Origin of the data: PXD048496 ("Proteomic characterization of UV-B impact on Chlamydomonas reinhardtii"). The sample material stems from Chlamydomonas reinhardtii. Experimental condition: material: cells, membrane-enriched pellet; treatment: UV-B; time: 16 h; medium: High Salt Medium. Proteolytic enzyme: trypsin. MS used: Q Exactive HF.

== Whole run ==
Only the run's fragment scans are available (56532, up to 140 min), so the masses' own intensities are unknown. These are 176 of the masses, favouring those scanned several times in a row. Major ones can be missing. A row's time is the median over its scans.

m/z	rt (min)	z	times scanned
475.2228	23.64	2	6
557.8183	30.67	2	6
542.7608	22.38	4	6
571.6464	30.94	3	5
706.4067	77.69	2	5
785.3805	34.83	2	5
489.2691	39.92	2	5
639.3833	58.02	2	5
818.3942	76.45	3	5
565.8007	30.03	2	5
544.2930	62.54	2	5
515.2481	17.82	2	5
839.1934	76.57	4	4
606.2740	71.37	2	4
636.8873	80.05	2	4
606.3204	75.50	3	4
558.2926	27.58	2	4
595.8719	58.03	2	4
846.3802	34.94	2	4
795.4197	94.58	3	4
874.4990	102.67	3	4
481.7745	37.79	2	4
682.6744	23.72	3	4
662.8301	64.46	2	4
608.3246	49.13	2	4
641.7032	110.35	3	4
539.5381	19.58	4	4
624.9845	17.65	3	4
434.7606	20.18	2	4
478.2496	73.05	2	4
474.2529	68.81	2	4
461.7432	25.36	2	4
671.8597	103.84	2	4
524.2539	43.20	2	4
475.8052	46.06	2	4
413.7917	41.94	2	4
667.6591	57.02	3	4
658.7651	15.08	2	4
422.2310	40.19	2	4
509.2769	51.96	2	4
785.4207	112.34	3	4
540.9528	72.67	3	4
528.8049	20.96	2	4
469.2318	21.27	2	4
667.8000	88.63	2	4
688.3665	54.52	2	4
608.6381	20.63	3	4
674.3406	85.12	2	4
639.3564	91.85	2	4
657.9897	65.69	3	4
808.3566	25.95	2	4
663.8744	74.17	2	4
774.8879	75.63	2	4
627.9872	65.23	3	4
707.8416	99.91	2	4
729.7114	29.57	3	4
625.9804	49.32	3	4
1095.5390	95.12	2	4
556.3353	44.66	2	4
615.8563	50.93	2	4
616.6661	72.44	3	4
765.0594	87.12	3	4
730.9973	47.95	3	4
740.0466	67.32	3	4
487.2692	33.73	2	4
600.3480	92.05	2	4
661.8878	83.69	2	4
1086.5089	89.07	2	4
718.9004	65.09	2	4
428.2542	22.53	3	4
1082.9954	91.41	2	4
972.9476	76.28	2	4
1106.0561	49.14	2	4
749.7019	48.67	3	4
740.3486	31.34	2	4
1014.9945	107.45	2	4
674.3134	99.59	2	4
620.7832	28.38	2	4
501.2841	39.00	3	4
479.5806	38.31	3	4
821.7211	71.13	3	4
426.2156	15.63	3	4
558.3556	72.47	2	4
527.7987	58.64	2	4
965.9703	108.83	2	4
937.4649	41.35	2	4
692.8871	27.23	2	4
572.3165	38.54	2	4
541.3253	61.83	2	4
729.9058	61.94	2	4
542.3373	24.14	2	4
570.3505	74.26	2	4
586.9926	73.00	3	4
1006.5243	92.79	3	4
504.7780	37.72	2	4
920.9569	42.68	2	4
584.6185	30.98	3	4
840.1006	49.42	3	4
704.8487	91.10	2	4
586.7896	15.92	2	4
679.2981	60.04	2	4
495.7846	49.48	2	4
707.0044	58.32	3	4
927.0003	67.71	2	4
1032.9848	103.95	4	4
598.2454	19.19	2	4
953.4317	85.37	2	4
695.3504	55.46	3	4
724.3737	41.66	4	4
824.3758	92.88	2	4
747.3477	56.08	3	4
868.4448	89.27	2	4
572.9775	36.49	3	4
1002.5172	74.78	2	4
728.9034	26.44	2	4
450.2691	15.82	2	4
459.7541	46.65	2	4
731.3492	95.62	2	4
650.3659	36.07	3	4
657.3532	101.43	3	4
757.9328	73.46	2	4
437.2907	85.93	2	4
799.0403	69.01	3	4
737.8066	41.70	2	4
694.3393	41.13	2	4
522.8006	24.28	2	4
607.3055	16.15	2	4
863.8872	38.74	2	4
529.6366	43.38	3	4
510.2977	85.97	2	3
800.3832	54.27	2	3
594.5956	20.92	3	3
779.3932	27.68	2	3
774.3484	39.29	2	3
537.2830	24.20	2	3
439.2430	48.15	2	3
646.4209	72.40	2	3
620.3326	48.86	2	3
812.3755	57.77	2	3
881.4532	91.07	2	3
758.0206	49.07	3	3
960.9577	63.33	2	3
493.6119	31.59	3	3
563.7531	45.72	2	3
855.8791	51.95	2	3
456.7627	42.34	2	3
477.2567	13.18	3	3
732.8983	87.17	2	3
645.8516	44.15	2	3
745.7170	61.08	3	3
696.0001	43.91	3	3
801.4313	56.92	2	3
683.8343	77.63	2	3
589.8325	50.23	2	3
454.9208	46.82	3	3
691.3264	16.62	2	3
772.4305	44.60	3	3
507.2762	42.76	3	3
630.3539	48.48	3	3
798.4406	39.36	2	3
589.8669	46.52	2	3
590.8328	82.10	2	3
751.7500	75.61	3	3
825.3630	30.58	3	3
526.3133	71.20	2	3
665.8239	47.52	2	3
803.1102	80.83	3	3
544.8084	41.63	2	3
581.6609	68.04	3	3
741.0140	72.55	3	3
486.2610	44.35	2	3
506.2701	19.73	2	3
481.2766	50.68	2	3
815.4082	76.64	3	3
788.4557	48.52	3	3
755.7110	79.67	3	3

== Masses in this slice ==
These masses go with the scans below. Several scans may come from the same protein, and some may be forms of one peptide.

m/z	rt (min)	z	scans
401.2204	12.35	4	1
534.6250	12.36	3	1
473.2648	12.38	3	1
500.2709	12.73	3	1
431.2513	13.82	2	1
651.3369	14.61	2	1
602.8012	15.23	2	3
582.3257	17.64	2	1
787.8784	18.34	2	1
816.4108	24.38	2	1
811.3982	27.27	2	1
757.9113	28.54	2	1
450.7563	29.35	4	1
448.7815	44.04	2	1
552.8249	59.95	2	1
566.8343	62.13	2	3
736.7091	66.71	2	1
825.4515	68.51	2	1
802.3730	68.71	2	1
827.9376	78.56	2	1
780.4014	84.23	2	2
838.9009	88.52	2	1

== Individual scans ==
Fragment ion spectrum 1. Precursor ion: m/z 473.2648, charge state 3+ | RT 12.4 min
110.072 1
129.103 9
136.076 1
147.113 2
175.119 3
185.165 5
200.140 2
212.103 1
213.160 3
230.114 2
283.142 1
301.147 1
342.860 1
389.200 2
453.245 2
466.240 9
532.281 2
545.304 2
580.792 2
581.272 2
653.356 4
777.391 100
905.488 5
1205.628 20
Peak labels: 175.12 is y1 | 466.24 is y3 | 581.27 is y4 | 777.39 is y6 | 389.20 is y6²⁺ | 905.49 is y7 | 453.25 is y7²⁺ | 532.28 is y9²⁺ | 1205.63 is y11 | 213.16 is b2 | 185.17 is a2 | 200.14 is internal AK | 212.10 is internal AAS-H2O | 230.11 is internal AAS | 136.08 is immonium Y
Rank 1: IVAASAKPVDYQR
Estimated probability: 99%
Protein: Intraflagellar transport protein 144 (IFT144, A9XPA7)

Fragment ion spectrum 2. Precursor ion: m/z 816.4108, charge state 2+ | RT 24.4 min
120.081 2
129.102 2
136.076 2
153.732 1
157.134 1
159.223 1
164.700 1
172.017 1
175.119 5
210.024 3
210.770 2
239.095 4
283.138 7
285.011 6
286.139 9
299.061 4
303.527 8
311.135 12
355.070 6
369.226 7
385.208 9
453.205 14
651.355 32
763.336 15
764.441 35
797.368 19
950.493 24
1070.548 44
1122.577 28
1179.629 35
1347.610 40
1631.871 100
Peak labels: 175.12 is y1 | 369.23 is y3 | 651.36 is y6 | 764.44 is y7 | 950.49 is y9 | 1122.58 is y11 | 1179.63 is y12 | 311.14 is b4 | 453.21 is b6 | 283.14 is a4
Rank 1: [Gln->pyro-Glu]-QAGAAAGTAADLPGQPPR
Estimated probability: 90%
Protein: UBX domain-containing protein (CHLRE_01g034451v5, A0A2K3E6Y7)

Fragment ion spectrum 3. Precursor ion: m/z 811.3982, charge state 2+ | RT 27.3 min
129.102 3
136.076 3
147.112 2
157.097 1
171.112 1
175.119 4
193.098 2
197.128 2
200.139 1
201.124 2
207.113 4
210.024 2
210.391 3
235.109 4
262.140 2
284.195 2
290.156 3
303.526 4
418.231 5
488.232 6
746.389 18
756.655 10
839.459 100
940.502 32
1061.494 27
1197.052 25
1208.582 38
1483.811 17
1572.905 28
Peak labels: 147.11 is y1 | 262.14 is y2 | 418.23 is y4 | 839.46 is y9 | 940.50 is y10 | 235.11 is b2 | 129.10 is y1-H2O | 207.11 is a2 | 157.10 is internal GV | 171.11 is internal VA | 197.13 is internal PV | 201.12 is internal VT
Rank 1: SFTSC[Carbamidomethyl]VTPGPVAGVDK
Estimated probability: 90%
Protein: 6-phosphogluconate dehydrogenase, decarboxylating (CHLRE_12g526800v5, A8J5F7)

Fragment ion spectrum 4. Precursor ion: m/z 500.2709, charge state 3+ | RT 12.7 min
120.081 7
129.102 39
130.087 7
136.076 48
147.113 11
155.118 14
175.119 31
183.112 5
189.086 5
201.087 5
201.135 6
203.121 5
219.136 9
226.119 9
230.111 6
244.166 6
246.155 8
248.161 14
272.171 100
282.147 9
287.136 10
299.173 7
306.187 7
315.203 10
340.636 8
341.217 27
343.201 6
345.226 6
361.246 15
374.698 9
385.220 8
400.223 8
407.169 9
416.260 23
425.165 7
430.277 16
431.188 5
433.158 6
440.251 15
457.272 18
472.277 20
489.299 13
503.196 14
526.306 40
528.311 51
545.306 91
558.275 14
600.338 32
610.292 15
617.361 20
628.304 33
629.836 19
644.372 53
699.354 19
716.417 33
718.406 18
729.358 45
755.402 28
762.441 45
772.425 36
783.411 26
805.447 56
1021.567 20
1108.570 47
Peak labels: 175.12 is y1 | 246.16 is y2 | 345.23 is y3 | 416.26 is y4 | 545.31 is y5 | 644.37 is y6 | 772.43 is y7 | 628.30 is b8 | 755.40 is y7-NH3 | 610.29 is b8-H2O
Rank 1: GKEAGAGGVQVEAVAR
Estimated probability: 99%
Protein: Sas10 C-terminal domain-containing protein (CHLRE_09g394399v5, A0A2K3DEF5)

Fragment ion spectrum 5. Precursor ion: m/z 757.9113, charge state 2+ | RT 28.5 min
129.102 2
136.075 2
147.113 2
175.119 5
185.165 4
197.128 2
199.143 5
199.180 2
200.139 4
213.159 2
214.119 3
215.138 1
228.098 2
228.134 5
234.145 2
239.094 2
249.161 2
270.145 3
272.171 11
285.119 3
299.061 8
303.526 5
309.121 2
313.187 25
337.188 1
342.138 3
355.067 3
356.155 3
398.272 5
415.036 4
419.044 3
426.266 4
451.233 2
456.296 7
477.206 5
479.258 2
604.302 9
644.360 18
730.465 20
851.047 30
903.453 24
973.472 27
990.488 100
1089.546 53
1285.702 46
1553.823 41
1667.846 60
Peak labels: 147.11 is y1 | 234.15 is y2 | 604.30 is y6 | 903.45 is y9 | 990.49 is y10 | 1089.55 is y11 | 199.14 is b2 | 313.19 is b3 | 426.27 is b4 | 129.10 is y1-H2O | 973.47 is y10-NH3 | 185.17 is internal IV-CO | 200.14 is internal NI-CO | 213.16 is internal IV | 214.12 is internal VN | 228.13 is internal NI
Rank 1: VVNIVSGELNNAASK
Estimated probability: 99%
Protein: serine--tRNA ligase (CHLRE_03g189400v5, A8IRT6)

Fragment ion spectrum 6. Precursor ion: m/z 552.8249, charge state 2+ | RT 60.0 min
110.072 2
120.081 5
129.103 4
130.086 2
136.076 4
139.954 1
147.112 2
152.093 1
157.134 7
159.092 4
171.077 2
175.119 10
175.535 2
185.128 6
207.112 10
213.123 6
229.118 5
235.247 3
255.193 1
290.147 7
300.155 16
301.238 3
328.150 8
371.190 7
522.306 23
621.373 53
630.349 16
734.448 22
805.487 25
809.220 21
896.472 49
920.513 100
Peak labels: 175.12 is y1 | 522.31 is y4 | 621.37 is y5 | 734.45 is y6 | 805.49 is y7 | 920.51 is y8 | 185.13 is b2 | 300.16 is b3 | 371.19 is b4 | 157.13 is a2 | 229.12 is internal LD | 136.08 is immonium Y
Rank 1: ALDAIVALYR
Estimated probability: 99%
Protein: enoyl-[acyl-carrier-protein] reductase (CHLRE_01g035350v5, A0A2K3E708)

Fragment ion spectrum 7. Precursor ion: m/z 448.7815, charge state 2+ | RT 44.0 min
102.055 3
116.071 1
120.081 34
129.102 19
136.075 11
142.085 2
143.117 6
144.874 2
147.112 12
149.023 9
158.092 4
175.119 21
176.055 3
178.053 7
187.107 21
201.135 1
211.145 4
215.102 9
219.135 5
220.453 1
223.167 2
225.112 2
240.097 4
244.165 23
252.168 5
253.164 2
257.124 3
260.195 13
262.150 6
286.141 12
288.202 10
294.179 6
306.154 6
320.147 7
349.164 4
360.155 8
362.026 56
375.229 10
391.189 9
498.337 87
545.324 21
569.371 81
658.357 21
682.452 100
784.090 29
Peak labels: 175.12 is y1 | 288.20 is y2 | 498.34 is y4 | 569.37 is y5 | 682.45 is y6 | 215.10 is b2 | 158.09 is y1-NH3 | 187.11 is a2 | 211.15 is internal PL
Rank 1: DVIAPLLR
Estimated probability: 98%
Protein: Uncharacterized protein (CHLRE_12g521350v5, A8J5W3)

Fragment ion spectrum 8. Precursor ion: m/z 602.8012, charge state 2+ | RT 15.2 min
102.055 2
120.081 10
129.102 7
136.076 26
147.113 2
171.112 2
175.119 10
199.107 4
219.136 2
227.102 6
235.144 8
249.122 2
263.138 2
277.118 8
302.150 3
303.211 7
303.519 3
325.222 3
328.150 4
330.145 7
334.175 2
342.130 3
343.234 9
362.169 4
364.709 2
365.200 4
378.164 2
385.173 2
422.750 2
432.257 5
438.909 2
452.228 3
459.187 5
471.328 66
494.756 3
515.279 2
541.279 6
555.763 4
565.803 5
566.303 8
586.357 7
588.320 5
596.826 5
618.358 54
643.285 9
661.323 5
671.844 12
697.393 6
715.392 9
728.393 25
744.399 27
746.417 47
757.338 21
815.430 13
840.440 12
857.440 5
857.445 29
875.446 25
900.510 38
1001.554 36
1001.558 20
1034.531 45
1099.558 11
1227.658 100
Peak labels: 175.12 is y1 | 303.21 is y2 | 432.26 is y3 | 618.36 is y5 | 746.42 is y6 | 330.15 is b3 | 459.19 is b4 | 364.71 is y6-H2O²⁺ | 365.20 is y6-NH3²⁺ | 857.45 is y7-H2O | 302.15 is a3 | 102.06 is immonium E | 120.08 is immonium F
Rank 1: [Gln->pyro-Glu]-QAFEQSVEKR
Estimated probability: 99%
Protein: Asparagine synthetase [glutamine-hydrolyzing] (CHLRE_01g004300v5, A8JG07)

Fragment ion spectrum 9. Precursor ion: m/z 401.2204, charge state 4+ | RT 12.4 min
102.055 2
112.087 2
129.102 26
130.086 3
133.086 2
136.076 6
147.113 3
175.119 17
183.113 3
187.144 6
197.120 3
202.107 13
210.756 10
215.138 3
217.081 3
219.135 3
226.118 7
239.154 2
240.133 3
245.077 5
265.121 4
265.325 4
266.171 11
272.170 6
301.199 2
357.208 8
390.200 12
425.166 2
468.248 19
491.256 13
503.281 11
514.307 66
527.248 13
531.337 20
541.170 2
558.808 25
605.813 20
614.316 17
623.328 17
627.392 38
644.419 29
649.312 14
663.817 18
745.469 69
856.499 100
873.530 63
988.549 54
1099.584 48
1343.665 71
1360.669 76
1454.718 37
Peak labels: 175.12 is y1 | 531.34 is y4 | 266.17 is y4²⁺ | 644.42 is y5 | 745.47 is y6 | 873.53 is y7 | 988.55 is y8 | 558.81 is y9²⁺ | 623.33 is y10²⁺ | 1360.67 is y11 | 357.21 is b3 | 614.32 is b5 | 514.31 is y4-NH3 | 627.39 is y5-NH3 | 856.50 is y7-NH3 | 1099.58 is y9-NH3 | 1343.67 is y11-NH3 | 468.25 is b4-H2O | 187.14 is internal TL-CO | 215.14 is internal TL | 217.08 is internal DE-CO | 245.08 is internal DE | 102.06 is immonium E | 112.09 is immonium R-NH3
Rank 1: IKDEQDQTLSLRR
Estimated probability: 99%
Protein: Succinate dehydrogenase [ubiquinone] iron-sulfur subunit, mitochondrial (CHLRE_06g264200v5, A8HX04)

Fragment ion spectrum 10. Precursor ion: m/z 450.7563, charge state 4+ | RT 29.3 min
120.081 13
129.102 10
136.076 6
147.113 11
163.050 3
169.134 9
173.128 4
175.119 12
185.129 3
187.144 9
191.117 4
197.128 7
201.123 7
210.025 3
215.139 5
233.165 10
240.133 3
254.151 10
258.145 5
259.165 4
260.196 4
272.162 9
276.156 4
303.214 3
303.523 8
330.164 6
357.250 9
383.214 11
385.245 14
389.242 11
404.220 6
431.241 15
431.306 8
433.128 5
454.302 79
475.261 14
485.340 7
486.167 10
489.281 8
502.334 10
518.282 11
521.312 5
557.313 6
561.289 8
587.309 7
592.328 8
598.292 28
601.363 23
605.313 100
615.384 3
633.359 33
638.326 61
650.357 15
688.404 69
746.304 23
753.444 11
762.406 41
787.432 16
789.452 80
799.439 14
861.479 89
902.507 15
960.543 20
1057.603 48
Peak labels: 175.12 is y1 | 303.21 is y2 | 431.31 is y3 | 633.36 is y5 | 762.41 is y6 | 861.48 is y7 | 431.24 is y7²⁺ | 960.54 is y8 | 1057.60 is y9 | 201.12 is b2 | 272.16 is b3 | 385.25 is b4 | 254.15 is b3-H2O | 173.13 is a2 | 357.25 is a4
Rank 1: LSALIMNPVVESDKKR
Estimated probability: 99%
Protein: ATP synthase delta chain, chloroplastic (ATPD, Q42687)

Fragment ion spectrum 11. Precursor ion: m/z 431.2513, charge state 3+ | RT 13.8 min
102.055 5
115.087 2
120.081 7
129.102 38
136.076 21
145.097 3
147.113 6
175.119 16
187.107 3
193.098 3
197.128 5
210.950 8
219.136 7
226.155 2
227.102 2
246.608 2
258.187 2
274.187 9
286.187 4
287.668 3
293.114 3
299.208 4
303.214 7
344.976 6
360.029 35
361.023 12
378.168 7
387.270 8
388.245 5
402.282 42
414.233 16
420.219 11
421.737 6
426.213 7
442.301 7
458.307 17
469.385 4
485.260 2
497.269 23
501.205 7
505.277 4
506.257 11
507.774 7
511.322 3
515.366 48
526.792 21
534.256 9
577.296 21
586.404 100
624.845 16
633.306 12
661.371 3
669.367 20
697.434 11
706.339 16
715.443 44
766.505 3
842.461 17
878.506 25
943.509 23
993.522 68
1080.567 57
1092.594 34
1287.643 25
Peak labels: 147.11 is y1 | 303.21 is y2 | 402.28 is y3 | 515.37 is y4 | 258.19 is y4²⁺ | 586.40 is y5 | 715.44 is y6 | 878.51 is y7 | 497.27 is y8²⁺ | 1092.59 is y9 | 299.21 is b3 | 414.23 is b4 | 577.30 is b5 | 706.34 is b6 | 129.10 is y1-H2O | 286.19 is y2-NH3 | 697.43 is y6-H2O | 293.11 is internal YE | 378.17 is internal VDY | 506.26 is internal KVDY | 102.06 is immonium E | 136.08 is immonium Y
Rank 1: AKVDYEAIVRK
Estimated probability: 99%
Protein: S-adenosylmethionine synthase (METM, A8HYU5)

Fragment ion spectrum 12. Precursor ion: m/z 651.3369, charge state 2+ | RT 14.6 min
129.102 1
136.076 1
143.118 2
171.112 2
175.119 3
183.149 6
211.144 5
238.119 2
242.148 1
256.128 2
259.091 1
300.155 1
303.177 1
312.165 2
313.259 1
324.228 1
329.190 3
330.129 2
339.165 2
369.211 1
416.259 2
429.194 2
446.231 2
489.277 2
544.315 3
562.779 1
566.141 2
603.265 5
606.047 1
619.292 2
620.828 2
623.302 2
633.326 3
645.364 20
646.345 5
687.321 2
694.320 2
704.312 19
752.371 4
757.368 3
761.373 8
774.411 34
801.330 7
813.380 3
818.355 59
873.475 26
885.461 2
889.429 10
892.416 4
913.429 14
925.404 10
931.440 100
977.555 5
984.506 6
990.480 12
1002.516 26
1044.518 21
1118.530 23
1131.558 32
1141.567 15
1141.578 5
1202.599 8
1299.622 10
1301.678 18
Peak labels: 175.12 is y1 | 303.18 is y2 | 416.26 is y3 | 544.32 is y4 | 645.36 is y5 | 774.41 is y6 | 873.48 is y7 | 1002.52 is y8 | 1131.56 is y9 | 1202.60 is y10 | 171.11 is b2 | 300.16 is b3 | 429.19 is b4 | 984.51 is y8-H2O | 143.12 is a2 | 330.13 is internal AEE
Rank 1: VAEEVETQLQR
Estimated probability: 99%
Protein: Uncharacterized protein (CHLRE_12g521350v5, A8J5W3)
Another precursor seems to contribute: ALGATQDSLAAER, 2+, precursor 651.83. Ions: 242.15 is b3 | 446.23 is y4 | 646.35 is y6 | 761.37 is y7 | 889.43 is y8 | 990.48 is y9

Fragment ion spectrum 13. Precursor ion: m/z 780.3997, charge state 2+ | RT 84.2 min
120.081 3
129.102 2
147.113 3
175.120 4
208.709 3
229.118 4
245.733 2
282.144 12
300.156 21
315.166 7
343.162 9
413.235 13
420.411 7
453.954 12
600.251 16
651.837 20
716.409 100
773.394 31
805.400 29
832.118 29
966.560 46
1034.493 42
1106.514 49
Peak labels: 147.11 is y1 | 773.39 is y7 | 1034.49 is y9 | 229.12 is b2 | 300.16 is b3 | 413.24 is b4 | 129.10 is y1-H2O | 282.14 is b3-H2O
Rank 1: [Formyl]-LSALIM[Oxidation]NPVVESDK
Estimated probability: 35%
Protein: ATP synthase delta chain, chloroplastic (ATPD, Q42687), if the peptide is right

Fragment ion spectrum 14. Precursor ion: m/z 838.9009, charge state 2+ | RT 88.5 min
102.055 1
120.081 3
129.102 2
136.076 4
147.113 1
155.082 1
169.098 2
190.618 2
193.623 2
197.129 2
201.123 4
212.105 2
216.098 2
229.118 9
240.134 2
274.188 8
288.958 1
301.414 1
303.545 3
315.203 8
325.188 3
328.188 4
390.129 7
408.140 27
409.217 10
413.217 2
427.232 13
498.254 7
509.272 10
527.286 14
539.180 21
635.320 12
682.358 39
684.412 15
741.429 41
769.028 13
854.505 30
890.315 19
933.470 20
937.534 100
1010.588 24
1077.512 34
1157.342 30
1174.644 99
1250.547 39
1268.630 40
Peak labels: 147.11 is y1 | 509.27 is y4 | 1250.55 is y10 | 229.12 is b2 | 328.19 is b3 | 129.10 is y1-H2O | 201.12 is a2 | 120.08 is immonium F | 136.08 is immonium Y
Rank 1: DLVVDMANFYAQYK
Estimated probability: 90%
Protein: Succinate dehydrogenase [ubiquinone] iron-sulfur subunit, mitochondrial (CHLRE_06g264200v5, A8HX04)

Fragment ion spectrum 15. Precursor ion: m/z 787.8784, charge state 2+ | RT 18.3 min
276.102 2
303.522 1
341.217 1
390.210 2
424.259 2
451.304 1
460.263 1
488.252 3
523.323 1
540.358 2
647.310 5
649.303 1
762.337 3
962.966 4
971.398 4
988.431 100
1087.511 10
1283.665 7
Peak labels: 390.21 is y4 | 647.31 is y7 | 762.34 is y8 | 988.43 is y10 | 1087.51 is y11 | 341.22 is b4 | 488.25 is b5 | 971.40 is y10-NH3 | 523.32 is b6-CH4SO | 276.10 is internal GAM[Oxidation]
Rank 1: VLGAM[Oxidation]VPEDAADSAGR
Estimated probability: 90%
Protein: Uncharacterized protein (CHLRE_16g682800v5, A0A2K3CUY2)

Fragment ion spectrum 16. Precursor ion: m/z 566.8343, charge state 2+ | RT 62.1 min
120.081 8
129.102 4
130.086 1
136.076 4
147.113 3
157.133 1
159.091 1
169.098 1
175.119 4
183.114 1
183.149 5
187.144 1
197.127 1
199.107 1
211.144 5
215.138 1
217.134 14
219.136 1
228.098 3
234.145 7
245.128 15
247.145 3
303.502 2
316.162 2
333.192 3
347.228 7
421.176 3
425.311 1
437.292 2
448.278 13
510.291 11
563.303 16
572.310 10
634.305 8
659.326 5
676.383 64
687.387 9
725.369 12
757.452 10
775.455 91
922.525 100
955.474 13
Peak labels: 147.11 is y1 | 234.15 is y2 | 347.23 is y3 | 448.28 is y4 | 563.30 is y5 | 676.38 is y6 | 775.46 is y7 | 922.53 is y8 | 510.29 is y9²⁺ | 211.14 is b2 | 129.10 is y1-H2O | 130.09 is y1-NH3 | 757.45 is y7-H2O | 183.15 is a2 | 187.14 is internal TL-CO | 197.13 is internal TL-H2O | 215.14 is internal TL | 217.13 is internal PF-CO | 245.13 is internal PF | 247.15 is internal FV | 572.31 is internal PFVID | 120.08 is immonium F
Rank 1: LPFVIDTLSK
Estimated probability: 99%
Protein: Nitrogen regulatory protein PII (GLB1, A0ABF7PHF3)

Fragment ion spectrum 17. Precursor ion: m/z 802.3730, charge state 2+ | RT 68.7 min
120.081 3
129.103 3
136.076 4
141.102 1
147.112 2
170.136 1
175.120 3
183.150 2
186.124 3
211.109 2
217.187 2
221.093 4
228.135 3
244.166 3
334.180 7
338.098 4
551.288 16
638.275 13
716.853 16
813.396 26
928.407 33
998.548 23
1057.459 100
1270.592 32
Peak labels: 175.12 is y1 | 551.29 is y5 | 813.40 is y7 | 928.41 is y8 | 1057.46 is y9 | 1270.59 is y11 | 221.09 is b2 | 334.18 is b3 | 228.14 is internal LN | 120.08 is immonium F | 136.08 is immonium Y
Rank 1: YGLNVEDFDFSAAR
Estimated probability: 99%
Protein: NADP-dependent oxidoreductase domain-containing protein (CHLRE_14g630400v5, A0A2K3CYM5)

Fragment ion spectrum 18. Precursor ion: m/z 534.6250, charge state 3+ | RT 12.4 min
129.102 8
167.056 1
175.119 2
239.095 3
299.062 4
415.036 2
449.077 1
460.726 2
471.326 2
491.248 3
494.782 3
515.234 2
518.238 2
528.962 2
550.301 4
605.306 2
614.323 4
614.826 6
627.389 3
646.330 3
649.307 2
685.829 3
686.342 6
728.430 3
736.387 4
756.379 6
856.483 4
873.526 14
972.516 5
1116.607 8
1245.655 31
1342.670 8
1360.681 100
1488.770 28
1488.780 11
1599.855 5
The same neutral mass as scan 9, in a different charge state and at about the same time. Shared peaks include that scan's y1, y7 and y11.
Peak labels: 175.12 is y1 | 873.53 is y7 | 494.78 is y8²⁺ | 1116.61 is y9 | 1245.66 is y10 | 1360.68 is y11 | 1488.78 is y12 | 627.39 is y5-NH3 | 550.30 is y9-NH3²⁺ | 614.83 is y10-NH3²⁺ | 1342.67 is y11-H2O | 736.39 is y12-NH3²⁺
Rank 1: IKDEQDQTLSLRR
Estimated probability: 99%
Protein: Succinate dehydrogenase [ubiquinone] iron-sulfur subunit, mitochondrial (CHLRE_06g264200v5, A8HX04)

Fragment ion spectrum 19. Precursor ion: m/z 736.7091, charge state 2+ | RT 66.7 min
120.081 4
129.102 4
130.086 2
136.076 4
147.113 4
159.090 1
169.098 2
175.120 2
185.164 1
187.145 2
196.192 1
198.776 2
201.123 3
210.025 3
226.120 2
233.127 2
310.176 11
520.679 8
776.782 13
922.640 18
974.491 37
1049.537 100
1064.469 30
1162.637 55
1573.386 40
Peak labels: no assignments
Rank 1: no peptide assigned

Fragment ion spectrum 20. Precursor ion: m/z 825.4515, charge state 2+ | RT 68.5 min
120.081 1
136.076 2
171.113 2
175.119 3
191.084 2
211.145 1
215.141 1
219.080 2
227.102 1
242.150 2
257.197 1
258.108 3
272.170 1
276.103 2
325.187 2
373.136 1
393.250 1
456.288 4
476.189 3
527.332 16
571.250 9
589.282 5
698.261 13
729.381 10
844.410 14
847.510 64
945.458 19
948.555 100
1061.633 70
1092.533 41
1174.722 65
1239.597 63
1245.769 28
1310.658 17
Peak labels: 175.12 is y1 | 847.51 is y7 | 948.56 is y8 | 1061.63 is y9 | 1174.72 is y10 | 1245.77 is y11 | 219.08 is b2 | 276.10 is b3 | 476.19 is b5 | 571.25 is b6-H2O | 191.08 is a2 | 215.14 is internal IT | 258.11 is internal GEA | 136.08 is immonium Y
Rank 1: SMGEALITPTVIYVR
Estimated probability: 99%
Protein: Phosphoribosylformylglycinamidine cyclo-ligase (CHLRE_07g318750v5, A8I6R4)

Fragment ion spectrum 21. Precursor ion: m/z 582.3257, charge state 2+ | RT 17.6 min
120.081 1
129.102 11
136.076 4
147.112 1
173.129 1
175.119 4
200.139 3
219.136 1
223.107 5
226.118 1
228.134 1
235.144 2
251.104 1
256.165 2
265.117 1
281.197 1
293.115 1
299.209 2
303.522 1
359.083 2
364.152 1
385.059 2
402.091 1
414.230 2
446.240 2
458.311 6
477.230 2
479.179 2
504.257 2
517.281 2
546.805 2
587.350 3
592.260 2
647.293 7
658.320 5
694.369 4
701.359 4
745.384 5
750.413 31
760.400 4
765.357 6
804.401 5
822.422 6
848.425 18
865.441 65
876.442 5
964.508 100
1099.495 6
Compared with scan 11, the neutral mass is about 128.10 Da lighter. The peaks in common include scan 11's b3 and b4. Moved by the same mass: that scan's y2 to 175.12 (y1 here), y5 to 458.31 (y4 here), y6 to 587.35 (y5 here), y7 to 750.41 (y6 here), y9 to 964.51 (y8 here).
Peak labels: 175.12 is y1 | 458.31 is y4 | 587.35 is y5 | 750.41 is y6 | 865.44 is y7 | 964.51 is y8 | 546.81 is y9²⁺ | 200.14 is b2 | 299.21 is b3 | 414.23 is b4 | 281.20 is b3-H2O | 265.12 is internal YE-CO | 293.12 is internal YE | 364.15 is internal YEA | 479.18 is internal DYEA | 136.08 is immonium Y
Rank 1: AKVDYEAIVR
Estimated probability: 99%
Protein: S-adenosylmethionine synthase (METM, A8HYU5)

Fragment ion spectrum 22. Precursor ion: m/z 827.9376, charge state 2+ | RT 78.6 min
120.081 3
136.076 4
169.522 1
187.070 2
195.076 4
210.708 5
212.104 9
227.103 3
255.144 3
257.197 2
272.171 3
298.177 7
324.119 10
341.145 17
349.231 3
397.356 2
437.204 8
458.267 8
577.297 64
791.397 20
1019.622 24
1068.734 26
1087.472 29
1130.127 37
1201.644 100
Peak labels: 577.30 is y5 | 791.40 is y7 | 1201.64 is y11 | 212.10 is b2 | 341.15 is b3 | 195.08 is b2-NH3 | 324.12 is b3-NH3 | 437.20 is b4-NH3 | 227.10 is internal PE | 298.18 is internal LPS | 120.08 is immonium F
Rank 1: NPELPSLLVDPDFAK
Estimated probability: 90%
Protein: 6-phosphogluconate dehydrogenase, decarboxylating (CHLRE_12g526800v5, A8J5F7)

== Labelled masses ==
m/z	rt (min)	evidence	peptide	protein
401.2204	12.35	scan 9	IKDEQDQTLSLRR	Succinate dehydrogenase [ubiquinone] iron-sulfur subunit, mitochondrial (A8HX04)
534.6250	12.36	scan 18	IKDEQDQTLSLRR	Succinate dehydrogenase [ubiquinone] iron-sulfur subunit, mitochondrial (A8HX04)
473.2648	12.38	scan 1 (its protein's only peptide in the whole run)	IVAASAKPVDYQR	IFT144 (rests on one peptide)
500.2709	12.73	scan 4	GKEAGAGGVQVEAVAR	Sas10 C-terminal domain-containing protein (A0A2K3DEF5)
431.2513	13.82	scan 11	AKVDYEAIVRK	METM
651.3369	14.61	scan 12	VAEEVETQLQR	Uncharacterized protein (A8J5W3)
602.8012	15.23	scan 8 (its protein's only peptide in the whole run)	[Gln->pyro-Glu]-QAFEQSVEKR	Asparagine synthetase [glutamine-hydrolyzing] (A8JG07) (rests on one peptide)
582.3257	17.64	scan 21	AKVDYEAIVR	METM
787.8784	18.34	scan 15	VLGAM[Oxidation]VPEDAADSAGR	Uncharacterized protein (A0A2K3CUY2)
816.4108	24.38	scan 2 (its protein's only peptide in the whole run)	[Gln->pyro-Glu]-QAGAAAGTAADLPGQPPR	UBX domain-containing protein (A0A2K3E6Y7) (rests on one peptide)
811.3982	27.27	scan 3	SFTSC[Carbamidomethyl]VTPGPVAGVDK	6-phosphogluconate dehydrogenase, decarboxylating (A8J5F7)
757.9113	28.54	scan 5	VVNIVSGELNNAASK	serine--tRNA ligase (A8IRT6)
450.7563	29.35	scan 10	LSALIMNPVVESDKKR	ATPD
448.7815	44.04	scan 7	DVIAPLLR	Uncharacterized protein (A8J5W3)
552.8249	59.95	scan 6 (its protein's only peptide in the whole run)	ALDAIVALYR	enoyl-[acyl-carrier-protein] reductase (A0A2K3E708) (rests on one peptide)
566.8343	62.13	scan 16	LPFVIDTLSK	GLB1
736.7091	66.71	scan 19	unlabelled	-
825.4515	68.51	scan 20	SMGEALITPTVIYVR	Phosphoribosylformylglycinamidine cyclo-ligase (A8I6R4)
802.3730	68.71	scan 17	YGLNVEDFDFSAAR	NADP-dependent oxidoreductase domain-containing protein (A0A2K3CYM5)
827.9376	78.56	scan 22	NPELPSLLVDPDFAK	6-phosphogluconate dehydrogenase, decarboxylating (A8J5F7)
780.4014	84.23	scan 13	[Formyl]-LSALIM[Oxidation]NPVVESDK (only a guess)	ATPD, if the peptide is right
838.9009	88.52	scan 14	DLVVDMANFYAQYK	Succinate dehydrogenase [ubiquinone] iron-sulfur subunit, mitochondrial (A8HX04)

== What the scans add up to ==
- Scans 3 and 22: 2 peptides of 6-phosphogluconate dehydrogenase, decarboxylating (CHLRE_12g526800v5, A8J5F7). These scans cover residues 382-397 and 464-478 of its 566 residues.
- Scans 7 and 12: 2 peptides of Uncharacterized protein (CHLRE_12g521350v5, A8J5W3). These scans cover residues 42-49 and 321-331 of its 640 residues.
- Scans 9, 14 and 18: 2 peptides of Succinate dehydrogenase [ubiquinone] iron-sulfur subunit, mitochondrial (CHLRE_06g264200v5, A8HX04). These scans cover residues 96-108 and 155-168 of its 291 residues.
- Scans 11 and 21: 2 peptides of S-adenosylmethionine synthase (METM, A8HYU5). These scans cover residues 64-74 of its 390 residues.